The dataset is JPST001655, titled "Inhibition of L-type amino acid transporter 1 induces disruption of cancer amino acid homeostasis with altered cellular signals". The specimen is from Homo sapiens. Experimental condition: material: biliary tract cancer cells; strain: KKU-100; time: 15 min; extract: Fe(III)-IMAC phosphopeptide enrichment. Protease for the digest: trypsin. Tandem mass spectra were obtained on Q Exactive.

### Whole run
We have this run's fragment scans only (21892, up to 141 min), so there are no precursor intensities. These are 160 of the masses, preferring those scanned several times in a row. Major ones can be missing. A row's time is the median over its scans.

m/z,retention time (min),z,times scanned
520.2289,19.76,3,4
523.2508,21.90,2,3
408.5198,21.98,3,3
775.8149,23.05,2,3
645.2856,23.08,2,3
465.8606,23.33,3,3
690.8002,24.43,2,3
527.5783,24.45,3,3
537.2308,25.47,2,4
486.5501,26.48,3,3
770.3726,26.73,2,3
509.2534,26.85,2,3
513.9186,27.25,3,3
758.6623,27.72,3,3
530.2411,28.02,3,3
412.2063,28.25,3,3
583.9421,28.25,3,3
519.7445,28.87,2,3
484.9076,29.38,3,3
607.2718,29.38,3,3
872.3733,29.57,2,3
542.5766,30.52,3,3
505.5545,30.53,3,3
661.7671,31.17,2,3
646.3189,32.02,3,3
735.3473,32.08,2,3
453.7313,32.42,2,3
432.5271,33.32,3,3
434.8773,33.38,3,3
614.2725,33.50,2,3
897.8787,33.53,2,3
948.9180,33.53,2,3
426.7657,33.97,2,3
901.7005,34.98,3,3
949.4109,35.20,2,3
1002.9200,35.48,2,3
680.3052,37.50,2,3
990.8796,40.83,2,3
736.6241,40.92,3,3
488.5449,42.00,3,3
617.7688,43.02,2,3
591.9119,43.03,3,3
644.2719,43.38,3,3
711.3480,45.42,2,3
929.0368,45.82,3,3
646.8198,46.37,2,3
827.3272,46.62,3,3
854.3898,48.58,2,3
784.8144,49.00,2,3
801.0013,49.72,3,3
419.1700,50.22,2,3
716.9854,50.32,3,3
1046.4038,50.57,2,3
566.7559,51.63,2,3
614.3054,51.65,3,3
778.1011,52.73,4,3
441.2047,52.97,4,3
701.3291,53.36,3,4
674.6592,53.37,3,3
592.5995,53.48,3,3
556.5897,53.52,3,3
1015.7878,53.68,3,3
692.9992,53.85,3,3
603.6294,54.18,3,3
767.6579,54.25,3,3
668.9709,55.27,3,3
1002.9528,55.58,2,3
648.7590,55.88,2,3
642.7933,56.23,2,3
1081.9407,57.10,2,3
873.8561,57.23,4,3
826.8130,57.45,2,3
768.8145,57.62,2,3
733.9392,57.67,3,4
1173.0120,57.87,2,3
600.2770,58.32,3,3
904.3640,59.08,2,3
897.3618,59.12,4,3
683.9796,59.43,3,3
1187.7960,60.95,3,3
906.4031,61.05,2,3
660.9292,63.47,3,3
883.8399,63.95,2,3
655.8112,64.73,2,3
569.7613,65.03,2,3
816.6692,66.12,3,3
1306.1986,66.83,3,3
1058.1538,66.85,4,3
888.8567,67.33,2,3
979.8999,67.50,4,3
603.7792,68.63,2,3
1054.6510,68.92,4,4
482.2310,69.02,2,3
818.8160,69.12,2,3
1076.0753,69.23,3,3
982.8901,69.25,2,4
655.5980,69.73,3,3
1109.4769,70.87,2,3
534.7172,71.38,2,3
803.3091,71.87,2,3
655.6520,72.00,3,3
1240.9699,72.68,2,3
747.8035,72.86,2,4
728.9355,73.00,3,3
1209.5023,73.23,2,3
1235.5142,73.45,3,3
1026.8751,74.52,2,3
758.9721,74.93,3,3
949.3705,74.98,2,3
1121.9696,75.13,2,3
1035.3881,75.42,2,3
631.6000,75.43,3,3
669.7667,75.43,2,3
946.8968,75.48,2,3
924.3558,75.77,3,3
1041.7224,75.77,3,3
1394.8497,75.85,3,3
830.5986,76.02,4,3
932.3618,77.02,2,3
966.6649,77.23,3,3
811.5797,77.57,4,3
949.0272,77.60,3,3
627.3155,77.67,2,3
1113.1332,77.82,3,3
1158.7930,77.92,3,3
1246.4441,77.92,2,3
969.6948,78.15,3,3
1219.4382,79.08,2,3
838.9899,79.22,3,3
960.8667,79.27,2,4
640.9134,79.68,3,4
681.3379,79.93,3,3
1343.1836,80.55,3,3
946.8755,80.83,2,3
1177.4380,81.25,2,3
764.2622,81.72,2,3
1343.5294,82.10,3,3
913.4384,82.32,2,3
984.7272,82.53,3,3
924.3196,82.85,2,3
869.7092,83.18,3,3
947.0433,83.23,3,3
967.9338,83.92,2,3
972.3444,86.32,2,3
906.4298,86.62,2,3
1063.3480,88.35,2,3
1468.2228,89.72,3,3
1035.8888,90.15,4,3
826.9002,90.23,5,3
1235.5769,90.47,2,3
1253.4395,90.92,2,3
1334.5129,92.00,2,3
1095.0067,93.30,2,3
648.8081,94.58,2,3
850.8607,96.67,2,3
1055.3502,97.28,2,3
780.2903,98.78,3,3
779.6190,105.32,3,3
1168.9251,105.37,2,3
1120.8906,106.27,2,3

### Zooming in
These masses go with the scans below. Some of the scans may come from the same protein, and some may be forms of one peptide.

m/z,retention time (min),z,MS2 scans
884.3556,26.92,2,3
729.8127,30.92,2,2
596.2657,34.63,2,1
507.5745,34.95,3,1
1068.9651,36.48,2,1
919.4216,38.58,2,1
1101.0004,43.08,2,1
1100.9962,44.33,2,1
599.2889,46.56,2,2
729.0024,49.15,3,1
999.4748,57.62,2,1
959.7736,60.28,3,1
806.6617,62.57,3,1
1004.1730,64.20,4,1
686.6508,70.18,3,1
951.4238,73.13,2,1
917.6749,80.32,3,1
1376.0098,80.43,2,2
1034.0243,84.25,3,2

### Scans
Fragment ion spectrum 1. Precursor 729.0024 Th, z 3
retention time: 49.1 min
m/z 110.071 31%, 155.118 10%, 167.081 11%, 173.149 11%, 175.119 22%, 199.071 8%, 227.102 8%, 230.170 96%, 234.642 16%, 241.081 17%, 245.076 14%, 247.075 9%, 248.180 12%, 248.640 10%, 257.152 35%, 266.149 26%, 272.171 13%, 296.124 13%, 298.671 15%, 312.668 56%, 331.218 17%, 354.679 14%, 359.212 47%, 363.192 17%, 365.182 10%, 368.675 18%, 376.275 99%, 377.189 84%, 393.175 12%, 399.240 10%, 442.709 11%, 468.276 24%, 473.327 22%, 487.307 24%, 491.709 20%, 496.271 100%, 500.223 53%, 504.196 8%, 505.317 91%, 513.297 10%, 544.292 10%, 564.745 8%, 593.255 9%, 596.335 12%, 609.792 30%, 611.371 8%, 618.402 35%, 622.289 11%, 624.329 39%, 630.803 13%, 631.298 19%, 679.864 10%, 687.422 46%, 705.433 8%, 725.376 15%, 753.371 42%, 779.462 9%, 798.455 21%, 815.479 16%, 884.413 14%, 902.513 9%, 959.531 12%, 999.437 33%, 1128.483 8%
Identified fragments: y(1) = 376.275 | y(2) = 505.317 | y(3) = 618.402 | b(1) = 359.212 | b(2) = 496.271 | b(2)++ = 248.640 | b(3) = 624.329 | b(3)++ = 312.668 | b(4) = 753.371 | b(4)++ = 377.189 | b(5) = 884.413 | b(5)++ = 442.709 | b(6) = 999.437 | b(6)++ = 500.223 | b(7) = 1128.483 | b(7)++ = 564.745 | b(8)++ = 593.255 | y(2)-H2O = 487.307 | y(4)-H3PO4 = 687.422 | y(5)-H3PO4 = 815.479 | y(6)-H3PO4 = 902.513 | y(7)-H3PO4 = 959.531 | b(4)-NH3++ = 368.675 | b(6)-NH3++ = 491.709 | a(1) = 331.218 | a(2) = 468.276 | a(3) = 596.335 | a(4) = 725.376 | internal-DE = 245.076 | internal-MD = 247.075 | immonium H = 110.071 | intact tag = 230.170
Candidates: {"(tmt)-EHQEMDEGSQS(ph)LEK(tmt)": "65%", "(tmt)-EHQEMDEGS(ph)QSLEK(tmt)": "30%"}
The doubt is over which residue is modified.
Source protein: Protein ELYS (AHCTF1, Q8WYP5)

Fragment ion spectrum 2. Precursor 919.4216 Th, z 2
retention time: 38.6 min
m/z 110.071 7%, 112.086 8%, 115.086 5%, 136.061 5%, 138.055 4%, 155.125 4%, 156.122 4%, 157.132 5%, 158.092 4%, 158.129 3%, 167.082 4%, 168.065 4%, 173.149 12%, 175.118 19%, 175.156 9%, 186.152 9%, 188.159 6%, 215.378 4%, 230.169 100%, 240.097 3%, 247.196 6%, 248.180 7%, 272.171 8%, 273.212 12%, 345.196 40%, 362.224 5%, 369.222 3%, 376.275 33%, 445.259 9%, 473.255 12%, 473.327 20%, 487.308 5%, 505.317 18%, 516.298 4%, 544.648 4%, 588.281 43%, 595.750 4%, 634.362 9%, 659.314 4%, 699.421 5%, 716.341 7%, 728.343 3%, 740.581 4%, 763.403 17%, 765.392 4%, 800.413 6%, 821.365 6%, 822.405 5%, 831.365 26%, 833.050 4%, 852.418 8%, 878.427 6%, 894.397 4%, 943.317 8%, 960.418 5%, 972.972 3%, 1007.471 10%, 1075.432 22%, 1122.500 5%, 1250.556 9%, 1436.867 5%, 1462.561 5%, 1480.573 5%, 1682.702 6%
Identified fragments: y(1) = 376.275 | y(2) = 505.317 | y(3) = 634.362 | y(4) = 763.403 | y(5) = 878.427 | y(6) = 1007.471 | y(7) = 1122.500 | y(8) = 1250.556 | b(1) = 345.196 | b(2) = 473.255 | b(3) = 588.281 | b(4) = 716.341 | b(5) = 831.365 | b(6) = 960.418 | b(7) = 1075.432 | b(10) = 1462.561 | y(2)-H2O = 487.308 | a(2) = 445.259 | intact tag = 230.169
Candidates: {"(tmt)-DQDQDEDEEEK(tmt)": "99%"}
Source protein: General transcription factor IIF subunit 1 (GTF2F1, P35269)

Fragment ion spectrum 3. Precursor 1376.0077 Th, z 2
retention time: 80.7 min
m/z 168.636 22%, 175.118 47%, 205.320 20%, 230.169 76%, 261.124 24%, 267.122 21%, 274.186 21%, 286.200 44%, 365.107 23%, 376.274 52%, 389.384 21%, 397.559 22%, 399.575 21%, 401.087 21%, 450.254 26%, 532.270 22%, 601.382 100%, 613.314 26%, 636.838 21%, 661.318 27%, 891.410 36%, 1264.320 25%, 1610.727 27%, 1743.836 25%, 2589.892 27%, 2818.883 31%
Identified fragments: y(1) = 175.118 | y(2) = 274.186 | y(4) = 532.270 | y(5) = 661.318 | b(2) = 450.254 | b(3) = 613.314 | b(5) = 891.410 | intact tag = 230.169
Candidates: {"(tmt)-GYYYDLDDS(ph)YDES(ph)DEEEVR": "50%", "(tmt)-GYYYDLDDS(ph)Y(ph)DESDEEEVR": "25%", "(tmt)-GYYYDLDDSY(ph)DES(ph)DEEEVR": "10%"}
The doubt is over which residue is modified.
Source protein: Genetic suppressor element 1 (GSE1, Q14687)

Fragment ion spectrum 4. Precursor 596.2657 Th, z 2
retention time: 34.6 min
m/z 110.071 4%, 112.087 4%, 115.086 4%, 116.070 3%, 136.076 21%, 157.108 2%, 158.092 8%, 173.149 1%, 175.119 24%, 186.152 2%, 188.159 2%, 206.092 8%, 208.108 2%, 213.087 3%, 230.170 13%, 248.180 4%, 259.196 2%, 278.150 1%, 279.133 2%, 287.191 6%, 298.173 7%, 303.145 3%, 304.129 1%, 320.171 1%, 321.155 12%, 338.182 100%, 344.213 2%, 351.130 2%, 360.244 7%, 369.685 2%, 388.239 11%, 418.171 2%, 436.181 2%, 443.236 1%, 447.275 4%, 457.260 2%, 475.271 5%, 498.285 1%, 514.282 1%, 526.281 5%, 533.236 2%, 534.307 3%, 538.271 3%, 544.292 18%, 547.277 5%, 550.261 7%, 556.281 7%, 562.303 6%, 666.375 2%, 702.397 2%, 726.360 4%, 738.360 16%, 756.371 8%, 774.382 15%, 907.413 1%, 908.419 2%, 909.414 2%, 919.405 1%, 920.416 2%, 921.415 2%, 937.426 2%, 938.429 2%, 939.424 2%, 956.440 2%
Identified fragments: y(1) = 175.119 | y(2) = 338.182 | y(4) = 550.261 | b(1) = 287.191 | b(2) = 388.239 | b(3) = 475.271 | y(1)-H2O = 157.108 | y(1)-NH3 = 158.092 | y(2)-H2O = 320.171 | y(2)-NH3 = 321.155 | y(3)-NH3 = 436.181 | y(4)-NH3 = 533.236 | b(3)-H2O = 457.260 | b(4)-H3PO4 = 544.292 | b(6)-H3PO4 = 756.371 | a(1) = 259.196 | a(2) = 360.244 | a(3) = 447.275 | precursor-H3PO4++ = 547.277 | internal-PD = 213.087 | immonium R-NH3 = 112.087 | immonium Y = 136.076 | intact tag = 230.170
Candidates: {"(tmt)-GTSS(ph)PDYR": "98%"}
Source protein: TBC1 domain family member 9B (TBC1D9B, Q66K14)

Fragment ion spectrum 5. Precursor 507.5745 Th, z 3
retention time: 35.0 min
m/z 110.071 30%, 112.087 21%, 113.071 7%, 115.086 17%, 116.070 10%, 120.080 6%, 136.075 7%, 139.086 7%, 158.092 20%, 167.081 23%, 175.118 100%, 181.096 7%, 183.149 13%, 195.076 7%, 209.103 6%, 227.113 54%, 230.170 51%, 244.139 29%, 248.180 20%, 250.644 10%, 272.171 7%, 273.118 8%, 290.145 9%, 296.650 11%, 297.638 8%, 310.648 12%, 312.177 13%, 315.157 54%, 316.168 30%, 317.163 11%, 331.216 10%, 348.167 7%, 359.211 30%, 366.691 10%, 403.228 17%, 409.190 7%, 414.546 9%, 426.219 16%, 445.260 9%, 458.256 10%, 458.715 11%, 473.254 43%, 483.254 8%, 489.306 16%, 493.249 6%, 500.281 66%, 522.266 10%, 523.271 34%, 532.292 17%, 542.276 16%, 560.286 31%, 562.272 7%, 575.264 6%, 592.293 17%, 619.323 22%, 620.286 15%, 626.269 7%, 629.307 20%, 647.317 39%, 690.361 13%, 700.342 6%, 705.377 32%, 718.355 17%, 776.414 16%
Identified fragments: y(1) = 175.118 | y(2) = 312.177 | y(3) = 426.219 | y(4) = 523.271 | b(1) = 359.211 | b(2) = 473.254 | b(3) = 560.286 | b(4) = 647.317 | b(5) = 718.355 | y(1)-NH3 = 158.092 | y(3)-NH3 = 409.190 | y(5)-H3PO4 = 592.293 | y(5)-H3PO4++ = 296.650 | y(6)-H3PO4 = 705.377 | y(7)-H3PO4 = 776.414 | b(3)-H2O = 542.276 | b(4)-H2O = 629.307 | b(5)-H2O = 700.342 | a(1) = 331.216 | a(2) = 445.260 | a(3) = 532.292 | a(4) = 619.323 | a(5) = 690.361 | immonium H = 110.071 | immonium R-NH3 = 112.087 | intact tag = 230.170
Candidates: {"(tmt)-ENSSALS(ph)PNHR": "99%"}
Source protein: Transcription factor E2F8 (E2F8, A0AVK6)

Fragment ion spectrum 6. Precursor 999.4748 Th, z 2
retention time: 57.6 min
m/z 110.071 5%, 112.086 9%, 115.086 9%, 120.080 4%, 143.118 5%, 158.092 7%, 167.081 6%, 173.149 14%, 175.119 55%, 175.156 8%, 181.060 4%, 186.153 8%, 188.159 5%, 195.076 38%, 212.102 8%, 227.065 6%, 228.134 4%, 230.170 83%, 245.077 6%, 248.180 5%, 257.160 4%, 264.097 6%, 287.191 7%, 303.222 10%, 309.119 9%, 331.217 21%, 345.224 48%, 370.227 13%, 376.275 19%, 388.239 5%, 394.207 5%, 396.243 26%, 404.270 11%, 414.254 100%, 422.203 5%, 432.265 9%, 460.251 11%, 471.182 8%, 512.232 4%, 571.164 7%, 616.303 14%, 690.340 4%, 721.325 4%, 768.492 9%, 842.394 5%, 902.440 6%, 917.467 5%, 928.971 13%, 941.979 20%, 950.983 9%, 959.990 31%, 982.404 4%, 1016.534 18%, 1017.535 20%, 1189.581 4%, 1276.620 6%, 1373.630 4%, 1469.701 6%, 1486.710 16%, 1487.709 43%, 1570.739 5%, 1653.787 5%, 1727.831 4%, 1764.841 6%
Identified fragments: y(1) = 175.119 | y(3) = 345.224 | y(4) = 460.251 | y(6) = 690.340 | y(8) = 917.467 | y(9) = 1016.534 | y(14) = 1486.710 | b(1) = 331.217 | b(2) = 512.232 | b(7) = 982.404 | y(1)-NH3 = 158.092 | y(2)-NH3 = 257.160 | b(2)-H3PO4 = 414.254 | a(1) = 303.222 | internal-PNSGD = 471.182 | immonium R-NH3 = 112.086 | intact tag = 230.170 | y(9) 13C = 1017.535
Candidates: {"(tmt)-TT(ph)PNSGDVQVTEDAVR": "98%"}
Source protein: General transcription factor IIF subunit 1 (GTF2F1, P35269)

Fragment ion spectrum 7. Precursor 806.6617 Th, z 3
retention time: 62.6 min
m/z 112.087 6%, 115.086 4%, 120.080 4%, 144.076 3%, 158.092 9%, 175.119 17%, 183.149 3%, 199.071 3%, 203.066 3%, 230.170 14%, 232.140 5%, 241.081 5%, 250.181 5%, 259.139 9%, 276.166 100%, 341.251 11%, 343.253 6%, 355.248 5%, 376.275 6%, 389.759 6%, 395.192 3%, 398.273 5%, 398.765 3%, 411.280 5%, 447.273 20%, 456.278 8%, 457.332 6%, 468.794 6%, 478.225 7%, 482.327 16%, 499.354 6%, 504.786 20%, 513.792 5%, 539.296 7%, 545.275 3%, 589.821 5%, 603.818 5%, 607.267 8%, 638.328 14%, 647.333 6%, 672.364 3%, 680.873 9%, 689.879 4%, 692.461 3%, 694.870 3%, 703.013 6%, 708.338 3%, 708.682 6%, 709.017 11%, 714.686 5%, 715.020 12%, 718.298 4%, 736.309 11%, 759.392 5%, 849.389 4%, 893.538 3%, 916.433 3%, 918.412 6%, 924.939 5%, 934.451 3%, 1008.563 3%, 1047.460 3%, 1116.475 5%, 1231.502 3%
Identified fragments: no ion series assigned
Candidates: not identified

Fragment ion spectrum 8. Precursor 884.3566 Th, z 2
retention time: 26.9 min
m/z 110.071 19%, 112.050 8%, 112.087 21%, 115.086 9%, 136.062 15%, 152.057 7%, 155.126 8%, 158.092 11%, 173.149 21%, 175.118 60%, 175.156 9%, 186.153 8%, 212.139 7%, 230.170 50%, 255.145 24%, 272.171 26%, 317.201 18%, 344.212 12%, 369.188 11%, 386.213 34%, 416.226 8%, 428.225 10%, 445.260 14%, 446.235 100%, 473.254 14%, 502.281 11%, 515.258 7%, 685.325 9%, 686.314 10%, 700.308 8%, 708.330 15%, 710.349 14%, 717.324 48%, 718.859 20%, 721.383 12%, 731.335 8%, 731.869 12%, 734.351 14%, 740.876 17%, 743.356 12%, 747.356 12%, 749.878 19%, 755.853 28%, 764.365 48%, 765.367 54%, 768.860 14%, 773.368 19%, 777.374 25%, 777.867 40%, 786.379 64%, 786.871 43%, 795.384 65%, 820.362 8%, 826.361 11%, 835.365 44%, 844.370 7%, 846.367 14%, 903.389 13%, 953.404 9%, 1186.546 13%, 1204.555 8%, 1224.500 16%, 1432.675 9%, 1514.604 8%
Identified fragments: y(1) = 175.118 | y(3) = 386.213 | b(1) = 317.201 | b(2) = 445.260 | b(3) = 502.281 | y(1)-NH3 = 158.092 | y(3)-NH3 = 369.188 | y(6)-H3PO4 = 685.325 | b(5)-H3PO4 = 731.335 | precursor-H3PO4++ = 835.365 | immonium R-NH3 = 112.087 | intact tag = 230.170
Candidates: {"(tmt)-SQGC(cam)S(ph)RET(ph)SPNR": "55%", "(tmt)-SQGC(cam)S(ph)RETS(ph)PNR": "35%"}
The doubt is over which residue is modified.
Source protein: CLIP-associating protein 1 (CLASP1, Q7Z460)

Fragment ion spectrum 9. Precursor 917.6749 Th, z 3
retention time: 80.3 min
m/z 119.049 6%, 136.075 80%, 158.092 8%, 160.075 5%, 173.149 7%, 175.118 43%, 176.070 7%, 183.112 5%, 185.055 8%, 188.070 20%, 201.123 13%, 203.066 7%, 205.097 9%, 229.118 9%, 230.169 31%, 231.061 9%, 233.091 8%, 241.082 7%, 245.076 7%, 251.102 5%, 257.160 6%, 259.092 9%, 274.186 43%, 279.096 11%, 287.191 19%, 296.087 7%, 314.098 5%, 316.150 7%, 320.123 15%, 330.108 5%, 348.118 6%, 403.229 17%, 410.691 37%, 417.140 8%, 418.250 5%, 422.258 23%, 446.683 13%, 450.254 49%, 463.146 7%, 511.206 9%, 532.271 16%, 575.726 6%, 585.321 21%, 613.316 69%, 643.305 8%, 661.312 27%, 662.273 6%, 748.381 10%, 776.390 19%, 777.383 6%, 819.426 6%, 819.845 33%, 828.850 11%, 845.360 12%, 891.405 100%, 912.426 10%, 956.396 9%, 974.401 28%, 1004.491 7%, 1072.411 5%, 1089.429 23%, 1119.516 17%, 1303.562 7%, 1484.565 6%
Identified fragments: y(1) = 175.118 | y(2) = 274.186 | y(3) = 403.229 | y(4) = 532.271 | y(5) = 661.312 | b(1) = 287.191 | b(2) = 450.254 | b(3) = 613.316 | b(5) = 891.405 | b(6) = 1004.491 | b(7) = 1119.516 | y(1)-NH3 = 158.092 | y(2)-NH3 = 257.160 | y(5)-H2O = 643.305 | y(7)-H3PO4 = 845.360 | y(8)-H3PO4 = 974.401 | y(9)-H3PO4 = 1089.429 | b(9)-H3PO4 = 1303.562 | a(2) = 422.258 | a(3) = 585.321 | internal-DL-CO = 201.123 | internal-DD-CO = 203.066 | internal-DL = 229.118 | internal-DD = 231.061 | internal-EE-H2O = 241.082 | internal-DE = 245.076 | internal-YD-CO = 251.102 | internal-EE = 259.092 | internal-YD = 279.096 | immonium Y = 136.075 | intact tag = 230.169
Candidates: {"(tmt)-GYYYDLDDS(ph)YDES(ph)DEEEVR": "85%", "(tmt)-GYYYDLDDSY(ph)DES(ph)DEEEVR": "15%"}
The doubt is over which residue is modified.
Source protein: Genetic suppressor element 1 (GSE1, Q14687)

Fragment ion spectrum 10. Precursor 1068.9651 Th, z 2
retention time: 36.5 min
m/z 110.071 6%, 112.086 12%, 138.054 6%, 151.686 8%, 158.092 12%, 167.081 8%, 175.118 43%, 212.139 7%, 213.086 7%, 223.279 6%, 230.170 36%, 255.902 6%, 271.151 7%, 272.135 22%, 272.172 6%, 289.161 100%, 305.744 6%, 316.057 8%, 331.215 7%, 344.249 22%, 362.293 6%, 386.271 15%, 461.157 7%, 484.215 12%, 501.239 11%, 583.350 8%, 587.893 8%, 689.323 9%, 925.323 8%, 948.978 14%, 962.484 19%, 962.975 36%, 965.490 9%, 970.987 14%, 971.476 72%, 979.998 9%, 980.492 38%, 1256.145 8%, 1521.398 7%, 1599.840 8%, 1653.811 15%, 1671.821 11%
Identified fragments: y(1) = 175.118 | y(2) = 289.161 | y(4) = 501.239 | y(6) = 689.323 | b(1) = 386.271 | y(1)-NH3 = 158.092 | y(2)-H2O = 271.151 | y(2)-NH3 = 272.135 | y(4)-NH3 = 484.215 | b(3)-H3PO4 = 583.350 | immonium R-NH3 = 112.086 | intact tag = 230.170
Candidates: {"(tmt)-RQS(ph)SGS(ph)ATNVASTPDNR": "15%", "(tmt)-RQS(ph)SGSAT(ph)NVASTPDNR": "15%", "(tmt)-RQS(ph)S(ph)GSATNVASTPDNR": "15%", "(tmt)-RQS(ph)SGSATNVAST(ph)PDNR": "5%"}
The doubt is over which residue is modified.
Source protein: CLIP-associating protein 1 (CLASP1, Q7Z460), if the peptide is right

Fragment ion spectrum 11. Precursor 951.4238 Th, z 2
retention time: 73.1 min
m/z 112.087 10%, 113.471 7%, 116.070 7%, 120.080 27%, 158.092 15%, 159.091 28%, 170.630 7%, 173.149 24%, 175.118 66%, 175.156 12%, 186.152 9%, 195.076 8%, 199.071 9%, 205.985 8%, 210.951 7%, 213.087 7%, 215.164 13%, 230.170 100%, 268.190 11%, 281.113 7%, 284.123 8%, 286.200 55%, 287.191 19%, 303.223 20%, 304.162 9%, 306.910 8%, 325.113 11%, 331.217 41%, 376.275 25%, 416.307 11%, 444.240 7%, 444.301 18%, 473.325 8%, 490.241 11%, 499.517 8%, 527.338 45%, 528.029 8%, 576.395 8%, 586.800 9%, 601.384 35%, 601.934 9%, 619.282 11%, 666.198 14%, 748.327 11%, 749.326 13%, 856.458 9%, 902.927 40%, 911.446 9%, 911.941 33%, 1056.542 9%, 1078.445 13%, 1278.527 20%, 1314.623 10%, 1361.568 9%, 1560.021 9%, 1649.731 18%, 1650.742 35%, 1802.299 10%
Identified fragments: y(1) = 175.118 | y(2) = 304.162 | y(3) = 490.241 | y(4) = 619.282 | y(5) = 748.327 | b(1) = 331.217 | b(2) = 444.301 | y(1)-NH3 = 158.092 | b(3)-H3PO4 = 527.338 | b(6)-H3PO4 = 856.458 | b(8)-H3PO4 = 1056.542 | b(10)-H3PO4 = 1314.623 | a(1) = 303.223 | a(2) = 416.307 | immonium R-NH3 = 112.087 | immonium W = 159.091 | intact tag = 230.170
Candidates: {"(tmt)-TLT(ph)AEEAEEEWER": "99%"}
Source protein: General transcription factor IIF subunit 1 (GTF2F1, P35269)

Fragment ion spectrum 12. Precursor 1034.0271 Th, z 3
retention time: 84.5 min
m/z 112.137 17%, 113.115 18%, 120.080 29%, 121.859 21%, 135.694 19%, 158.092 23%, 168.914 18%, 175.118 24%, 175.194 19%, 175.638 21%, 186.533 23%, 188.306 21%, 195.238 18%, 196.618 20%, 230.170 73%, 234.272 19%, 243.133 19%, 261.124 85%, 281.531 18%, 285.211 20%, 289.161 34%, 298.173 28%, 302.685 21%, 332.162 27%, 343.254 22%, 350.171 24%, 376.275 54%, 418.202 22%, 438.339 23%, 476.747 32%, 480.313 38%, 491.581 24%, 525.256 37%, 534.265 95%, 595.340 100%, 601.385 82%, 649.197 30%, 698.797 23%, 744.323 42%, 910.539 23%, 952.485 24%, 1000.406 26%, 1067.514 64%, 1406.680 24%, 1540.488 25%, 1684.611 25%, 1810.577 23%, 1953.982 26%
Identified fragments: y(1) = 175.118 | y(3) = 289.161 | y(4) = 418.202 | b(1) = 343.254 | b(2) = 480.313 | b(3) = 595.340 | b(3)++ = 298.173 | b(6) = 952.485 | b(6)++ = 476.747 | b(7) = 1067.514 | b(7)++ = 534.265 | y(1)-NH3 = 158.092 | y(8)-H3PO4 = 744.323 | b(7)-H2O++ = 525.256 | intact tag = 230.170
Candidates: {"(tmt)-IHDLEDDLEM(ox)S(ph)S(ph)DAS(ph)DAS(ph)GEEGGR": "80%"}
Source protein: General transcription factor IIF subunit 1 (GTF2F1, P35269), if the peptide is right

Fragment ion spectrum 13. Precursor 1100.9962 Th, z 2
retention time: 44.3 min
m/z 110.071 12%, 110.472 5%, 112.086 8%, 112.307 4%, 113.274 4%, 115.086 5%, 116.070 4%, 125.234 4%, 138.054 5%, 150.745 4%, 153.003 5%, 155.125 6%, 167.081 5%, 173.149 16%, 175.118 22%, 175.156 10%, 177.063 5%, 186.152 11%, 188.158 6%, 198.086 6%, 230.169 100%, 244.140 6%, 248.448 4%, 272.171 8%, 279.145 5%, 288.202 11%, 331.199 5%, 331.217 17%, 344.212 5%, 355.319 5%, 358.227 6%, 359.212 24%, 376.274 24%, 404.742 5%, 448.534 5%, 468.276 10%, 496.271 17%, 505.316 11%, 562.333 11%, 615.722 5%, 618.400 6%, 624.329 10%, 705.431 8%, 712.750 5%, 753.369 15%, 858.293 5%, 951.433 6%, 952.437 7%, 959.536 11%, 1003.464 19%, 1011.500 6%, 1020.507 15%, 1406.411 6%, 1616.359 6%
Identified fragments: y(1) = 376.274 | y(2) = 505.316 | y(3) = 618.400 | y(4) = 705.431 | b(1) = 359.212 | b(2) = 496.271 | b(3) = 624.329 | b(4) = 753.369 | y(7)-H3PO4 = 959.536 | b(6)-CH4SO = 951.433 | a(1) = 331.217 | a(2) = 468.276 | immonium H = 110.071 | intact tag = 230.169 | b(6)-CH4SO 13C = 952.437
Candidates: {"(tmt)-EHQEM(ox)DEGS(ph)QSLEK(tmt)": "95%", "(tmt)-EHQEM(ox)DEGSQS(ph)LEK(tmt)": "5%"}
The doubt is over which residue is modified.
Source protein: Protein ELYS (AHCTF1, Q8WYP5)

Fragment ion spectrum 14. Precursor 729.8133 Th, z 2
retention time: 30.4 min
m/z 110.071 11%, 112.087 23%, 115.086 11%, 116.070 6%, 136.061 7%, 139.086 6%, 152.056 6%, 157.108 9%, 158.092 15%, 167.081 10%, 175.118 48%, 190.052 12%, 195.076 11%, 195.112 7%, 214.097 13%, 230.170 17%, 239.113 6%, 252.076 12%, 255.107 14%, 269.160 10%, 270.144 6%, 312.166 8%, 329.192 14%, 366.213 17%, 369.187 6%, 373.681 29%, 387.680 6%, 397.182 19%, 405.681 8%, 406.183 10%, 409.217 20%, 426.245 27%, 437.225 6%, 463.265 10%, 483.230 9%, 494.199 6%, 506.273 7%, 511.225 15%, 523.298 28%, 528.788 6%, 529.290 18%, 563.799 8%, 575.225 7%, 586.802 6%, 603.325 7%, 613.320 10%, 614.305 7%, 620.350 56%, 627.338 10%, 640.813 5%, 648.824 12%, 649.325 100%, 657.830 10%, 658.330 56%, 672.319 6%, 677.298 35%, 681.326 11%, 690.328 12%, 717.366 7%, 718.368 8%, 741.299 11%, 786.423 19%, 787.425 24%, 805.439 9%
Identified fragments: y(1) = 175.118 | y(3) = 329.192 | y(4) = 426.245 | y(5) = 523.298 | y(6) = 620.350 | b(1) = 190.052 | b(4) = 575.225 | y(1)-H2O = 157.108 | y(1)-NH3 = 158.092 | y(3)-NH3 = 312.166 | y(4)-NH3 = 409.217 | y(5)-NH3 = 506.273 | y(6)-NH3 = 603.325 | y(8)-H3PO4 = 786.423 | y(10)-H3PO4++ = 528.788 | b(3)-CH4SO = 397.182 | b(4)-CH4SO = 511.225 | b(6)-H3PO4 = 741.299 | internal-DRNP = 483.230 | immonium R-NH3 = 112.087
Candidates: {"(ac)-M(ox)DRNPS(ph)PPPPGR": "99%"}
Source protein: Protein SAAL1 (SAAL1, Q96ER3)

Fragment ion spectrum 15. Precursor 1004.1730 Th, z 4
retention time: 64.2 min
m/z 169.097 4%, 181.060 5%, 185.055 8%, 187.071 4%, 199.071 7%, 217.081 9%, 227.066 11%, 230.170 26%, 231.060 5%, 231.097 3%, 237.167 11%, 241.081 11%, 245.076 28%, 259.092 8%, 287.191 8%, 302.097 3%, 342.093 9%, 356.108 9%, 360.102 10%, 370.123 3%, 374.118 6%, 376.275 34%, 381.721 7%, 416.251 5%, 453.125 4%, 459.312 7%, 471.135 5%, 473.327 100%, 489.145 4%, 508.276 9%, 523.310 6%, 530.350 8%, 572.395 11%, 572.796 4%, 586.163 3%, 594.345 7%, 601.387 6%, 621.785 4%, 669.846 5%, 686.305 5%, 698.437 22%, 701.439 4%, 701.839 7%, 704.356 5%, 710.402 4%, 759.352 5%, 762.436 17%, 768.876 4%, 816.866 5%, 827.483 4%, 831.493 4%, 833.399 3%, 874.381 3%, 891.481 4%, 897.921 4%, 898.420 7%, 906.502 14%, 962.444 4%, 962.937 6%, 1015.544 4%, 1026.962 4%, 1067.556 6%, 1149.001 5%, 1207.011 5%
Identified fragments: y(1) = 376.275 | y(2) = 473.327 | y(2)++ = 237.167 | y(3) = 572.395 | y(4) = 701.439 | b(1) = 287.191 | b(5) = 710.402 | b(8) = 1067.556 | b(10)++ = 669.846 | b(11)-H3PO4++ = 704.356 | b(12)-H3PO4++ = 768.876 | b(13)-H3PO4++ = 833.399 | b(14)-H3PO4++ = 897.921 | b(15)-H3PO4++ = 962.444 | b(16)-H3PO4++ = 1026.962 | b(18)-H3PO4++ = 1149.001 | internal-EDG = 302.097 | internal-EDD-H2O = 342.093 | internal-EED-H2O = 356.108 | internal-EDD = 360.102 | internal-EED = 374.118 | internal-EEDD = 489.145 | intact tag = 230.170 | b(14)-H3PO4++ 13C = 898.420 | b(15)-H3PO4++ 13C = 962.937
Candidates: {"(tmt)-GPPTQELDRDS(ph)EEEEEEDDEDGEDEEEVPK(tmt)": "99%"}
Source protein: Genetic suppressor element 1 (GSE1, Q14687)

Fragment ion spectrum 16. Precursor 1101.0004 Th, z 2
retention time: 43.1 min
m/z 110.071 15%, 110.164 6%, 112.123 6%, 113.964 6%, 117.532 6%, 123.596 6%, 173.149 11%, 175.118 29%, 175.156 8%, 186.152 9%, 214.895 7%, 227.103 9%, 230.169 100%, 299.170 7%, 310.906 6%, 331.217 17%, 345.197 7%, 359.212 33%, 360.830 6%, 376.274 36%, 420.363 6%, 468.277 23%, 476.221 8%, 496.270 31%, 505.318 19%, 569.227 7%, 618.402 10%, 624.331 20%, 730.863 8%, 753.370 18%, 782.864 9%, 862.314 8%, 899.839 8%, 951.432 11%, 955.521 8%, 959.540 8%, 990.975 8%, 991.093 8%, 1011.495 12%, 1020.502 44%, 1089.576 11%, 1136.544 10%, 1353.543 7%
Identified fragments: y(1) = 376.274 | y(2) = 505.318 | y(3) = 618.402 | b(1) = 359.212 | b(2) = 496.270 | b(3) = 624.331 | b(4) = 753.370 | y(7)-H3PO4 = 959.540 | b(6)-CH4SO = 951.432 | a(1) = 331.217 | a(2) = 468.277 | immonium H = 110.071 | intact tag = 230.169
Candidates: {"(tmt)-EHQEM(ox)DEGSQS(ph)LEK(tmt)": "50%", "(tmt)-EHQEM(ox)DEGS(ph)QSLEK(tmt)": "50%"}
The doubt is over which residue is modified.
Source protein: Protein ELYS (AHCTF1, Q8WYP5)

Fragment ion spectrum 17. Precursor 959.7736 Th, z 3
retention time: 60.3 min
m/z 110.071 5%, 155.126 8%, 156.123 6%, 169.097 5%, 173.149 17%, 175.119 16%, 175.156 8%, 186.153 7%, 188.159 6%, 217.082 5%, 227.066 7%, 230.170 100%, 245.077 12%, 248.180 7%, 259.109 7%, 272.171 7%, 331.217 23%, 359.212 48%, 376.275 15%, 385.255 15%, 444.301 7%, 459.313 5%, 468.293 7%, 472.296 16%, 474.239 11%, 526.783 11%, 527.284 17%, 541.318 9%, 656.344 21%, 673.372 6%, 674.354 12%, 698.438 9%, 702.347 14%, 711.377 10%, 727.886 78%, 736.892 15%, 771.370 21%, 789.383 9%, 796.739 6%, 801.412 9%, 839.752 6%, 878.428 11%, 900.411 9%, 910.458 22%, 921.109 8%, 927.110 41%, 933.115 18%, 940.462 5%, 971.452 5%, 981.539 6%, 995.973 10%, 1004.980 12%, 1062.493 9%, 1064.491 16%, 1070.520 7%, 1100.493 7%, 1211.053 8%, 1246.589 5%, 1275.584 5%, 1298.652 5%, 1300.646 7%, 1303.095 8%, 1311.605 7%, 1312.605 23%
Identified fragments: y(1) = 175.119 | y(2) = 272.171 | y(3) = 385.255 | y(17)++ = 940.462 | y(18)++ = 1004.980 | b(1) = 359.212 | b(2) = 474.239 | y(11)-H2O = 1246.589 | y(18)-H2O++ = 995.973 | y(22)-H3PO4++ = 1211.053 | b(5)-H3PO4 = 771.370 | b(6)-H3PO4 = 900.411 | a(1) = 331.217 | precursor-H3PO4+++ = 927.110 | intact tag = 230.170
Candidates: {"(tmt)-EDS(ph)N(deam)LESSQLTVQAEFDMSAIPR": "75%"}
Source protein: Protein ELYS (AHCTF1, Q8WYP5), if the peptide is right

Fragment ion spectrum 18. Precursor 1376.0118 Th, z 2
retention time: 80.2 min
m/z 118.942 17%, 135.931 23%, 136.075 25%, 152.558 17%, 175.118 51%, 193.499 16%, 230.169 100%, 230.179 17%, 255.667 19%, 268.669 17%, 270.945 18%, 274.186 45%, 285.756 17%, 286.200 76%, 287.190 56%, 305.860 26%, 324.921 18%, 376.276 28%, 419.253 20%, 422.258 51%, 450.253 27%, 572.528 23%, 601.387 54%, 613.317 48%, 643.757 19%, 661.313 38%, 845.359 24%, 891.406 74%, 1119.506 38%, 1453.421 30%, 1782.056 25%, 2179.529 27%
The same neutral mass as scan 9, at another charge and at about the same time. Recurring here: that scan's b(1), b(2), b(3), b(5), b(7), y(1), y(2) and y(5).
Identified fragments: y(1) = 175.118 | y(2) = 274.186 | y(5) = 661.313 | b(1) = 287.190 | b(2) = 450.253 | b(3) = 613.317 | b(5) = 891.406 | b(7) = 1119.506 | y(7)-H3PO4 = 845.359 | a(2) = 422.258 | immonium Y = 136.075 | intact tag = 230.169
Candidates: {"(tmt)-GYYYDLDDS(ph)YDES(ph)DEEEVR": "85%", "(tmt)-GYYYDLDDSY(ph)DES(ph)DEEEVR": "10%", "(tmt)-GYYYDLDDS(ph)Y(ph)DESDEEEVR": "5%"}
The doubt is over which residue is modified.
Source protein: Genetic suppressor element 1 (GSE1, Q14687)

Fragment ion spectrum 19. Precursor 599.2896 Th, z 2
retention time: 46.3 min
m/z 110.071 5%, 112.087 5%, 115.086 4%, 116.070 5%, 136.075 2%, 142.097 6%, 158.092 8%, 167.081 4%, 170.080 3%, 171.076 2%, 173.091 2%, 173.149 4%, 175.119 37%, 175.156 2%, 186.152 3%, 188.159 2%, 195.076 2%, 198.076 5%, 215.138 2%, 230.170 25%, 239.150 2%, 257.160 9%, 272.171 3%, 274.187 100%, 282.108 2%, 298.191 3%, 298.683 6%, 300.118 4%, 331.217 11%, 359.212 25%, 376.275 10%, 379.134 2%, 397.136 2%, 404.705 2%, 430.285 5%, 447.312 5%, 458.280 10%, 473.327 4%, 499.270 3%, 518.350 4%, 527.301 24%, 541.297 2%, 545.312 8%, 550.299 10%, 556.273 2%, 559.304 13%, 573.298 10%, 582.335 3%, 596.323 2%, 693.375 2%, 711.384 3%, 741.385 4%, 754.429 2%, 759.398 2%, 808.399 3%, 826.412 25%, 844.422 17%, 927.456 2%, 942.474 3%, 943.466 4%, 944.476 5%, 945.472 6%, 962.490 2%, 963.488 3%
Identified fragments: y(1) = 175.119 | y(2) = 274.187 | y(5) = 573.298 | b(1) = 359.212 | b(2) = 458.280 | y(1)-NH3 = 158.092 | y(2)-NH3 = 257.160 | y(5)-NH3 = 556.273 | y(7)-H3PO4 = 741.385 | b(3)-H3PO4 = 527.301 | b(5)-H3PO4 = 711.384 | b(6)-H3PO4 = 826.412 | a(1) = 331.217 | a(2) = 430.285 | precursor-H3PO4++ = 550.299 | internal-PSD-H2O = 282.108 | internal-PSD = 300.118 | immonium R-NH3 = 112.087 | intact tag = 230.170
Candidates: {"(tmt)-EVS(ph)PSDVR": "98%"}
Source protein: Protein ELYS (AHCTF1, Q8WYP5)

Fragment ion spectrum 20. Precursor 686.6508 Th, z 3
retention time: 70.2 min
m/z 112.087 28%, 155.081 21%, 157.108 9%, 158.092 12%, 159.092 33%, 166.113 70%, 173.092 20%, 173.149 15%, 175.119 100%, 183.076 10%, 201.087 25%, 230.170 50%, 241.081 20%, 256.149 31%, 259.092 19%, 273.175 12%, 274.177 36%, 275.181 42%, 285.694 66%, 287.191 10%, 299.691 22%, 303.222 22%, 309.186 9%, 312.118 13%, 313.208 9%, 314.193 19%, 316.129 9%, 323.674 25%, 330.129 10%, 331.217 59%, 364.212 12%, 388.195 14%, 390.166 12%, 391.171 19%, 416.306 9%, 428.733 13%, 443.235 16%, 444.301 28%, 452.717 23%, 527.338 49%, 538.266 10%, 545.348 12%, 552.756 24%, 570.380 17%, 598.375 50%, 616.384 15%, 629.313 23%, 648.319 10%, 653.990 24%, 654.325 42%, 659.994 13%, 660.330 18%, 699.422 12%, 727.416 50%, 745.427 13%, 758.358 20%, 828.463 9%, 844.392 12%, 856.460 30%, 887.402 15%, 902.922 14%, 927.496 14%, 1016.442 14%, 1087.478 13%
Against scan 11, this peptide measures about 156.10 Da heavier. Recurring here: scan 11's b(1), b(2) and y(1).
Identified fragments: y(1) = 175.119 | y(2)++ = 166.113 | y(4)++ = 323.674 | y(5)++ = 388.195 | y(6)++ = 452.717 | y(8)++ = 552.756 | b(1) = 331.217 | b(2) = 444.301 | y(1)-H2O = 157.108 | y(1)-NH3 = 158.092 | y(2)-H2O = 313.208 | y(2)-NH3 = 314.193 | y(3)-NH3 = 443.235 | y(4)-NH3 = 629.313 | y(5)-NH3 = 758.358 | y(6)-NH3 = 887.402 | y(7)-NH3 = 1016.442 | y(8)-NH3 = 1087.478 | b(3)-H3PO4 = 527.338 | b(4)-H3PO4 = 598.375 | b(5)-H3PO4 = 727.416 | b(6)-H3PO4 = 856.460 | b(7)-H3PO4 = 927.496 | a(1) = 303.222 | a(2) = 416.306 | precursor-H3PO4+++ = 653.990 | internal-AE-CO = 173.092 | internal-AE-H2O = 183.076 | internal-AE = 201.087 | internal-EE-H2O = 241.081 | internal-EE = 259.092 | internal-AEE-H2O = 312.118 | internal-EW = 316.129 | internal-AEE = 330.129 | immonium R-NH3 = 112.087 | immonium W = 159.092 | intact tag = 230.170 | precursor-H3PO4+++ 13C = 654.325
Candidates: {"(tmt)-TLT(ph)AEEAEEEWERR": "80%", "(tmt)-T(ph)LTAEEAEEEWERR": "15%"}
The doubt is over which residue is modified.
Source protein: General transcription factor IIF subunit 1 (GTF2F1, P35269)

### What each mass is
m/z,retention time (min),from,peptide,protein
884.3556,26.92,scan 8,(tmt)-SQGC(cam)S(ph)RET(ph)SPNR (site uncertain),CLASP1
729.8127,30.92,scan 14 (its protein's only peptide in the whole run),(ac)-M(ox)DRNPS(ph)PPPPGR,SAAL1 (rests on one peptide)
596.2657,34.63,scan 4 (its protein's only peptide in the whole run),(tmt)-GTSS(ph)PDYR,TBC1D9B (rests on one peptide)
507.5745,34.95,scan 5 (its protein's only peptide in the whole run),(tmt)-ENSSALS(ph)PNHR,E2F8 (rests on one peptide)
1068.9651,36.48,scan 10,(tmt)-RQS(ph)SGS(ph)ATNVASTPDNR (only a guess),"CLASP1, if the peptide is right"
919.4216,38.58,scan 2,(tmt)-DQDQDEDEEEK(tmt),GTF2F1
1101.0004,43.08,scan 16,(tmt)-EHQEM(ox)DEGSQS(ph)LEK(tmt) (site uncertain),AHCTF1
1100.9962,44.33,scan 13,(tmt)-EHQEM(ox)DEGS(ph)QSLEK(tmt) (site uncertain),AHCTF1
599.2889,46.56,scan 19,(tmt)-EVS(ph)PSDVR,AHCTF1
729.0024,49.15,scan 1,(tmt)-EHQEMDEGSQS(ph)LEK(tmt) (site uncertain),AHCTF1
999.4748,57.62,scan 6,(tmt)-TT(ph)PNSGDVQVTEDAVR,GTF2F1
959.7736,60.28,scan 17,(tmt)-EDS(ph)N(deam)LESSQLTVQAEFDMSAIPR (uncertain),"AHCTF1, if the peptide is right"
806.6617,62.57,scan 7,unknown,-
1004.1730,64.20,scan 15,(tmt)-GPPTQELDRDS(ph)EEEEEEDDEDGEDEEEVPK(tmt),GSE1
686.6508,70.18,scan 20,(tmt)-TLT(ph)AEEAEEEWERR (site uncertain),GTF2F1
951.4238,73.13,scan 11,(tmt)-TLT(ph)AEEAEEEWER,GTF2F1
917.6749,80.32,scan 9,(tmt)-GYYYDLDDS(ph)YDES(ph)DEEEVR (site uncertain),GSE1
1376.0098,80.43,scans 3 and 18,(tmt)-GYYYDLDDS(ph)YDES(ph)DEEEVR (site uncertain),GSE1
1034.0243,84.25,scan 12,(tmt)-IHDLEDDLEM(ox)S(ph)S(ph)DAS(ph)DAS(ph)GEEGGR (uncertain),"GTF2F1, if the peptide is right"

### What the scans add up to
- Scans 1, 13, 16 and 19: 2 peptides of Protein ELYS (AHCTF1, Q8WYP5). These scans cover residues 1287-1300 and 1942-1949 of its 2266 residues. Scan 17 may belong here too.
- Scans 2, 6, 11 and 20: 4 peptides of General transcription factor IIF subunit 1 (GTF2F1, P35269). These scans cover residues 154-167, 184-194 and 445-460 of its 517 residues. Scan 12 may belong here too.
- Scans 3, 9, 15 and 18: 2 peptides of Genetic suppressor element 1 (GSE1, Q14687). These scans cover residues 754-772 and 1091-1120 of its 1217 residues.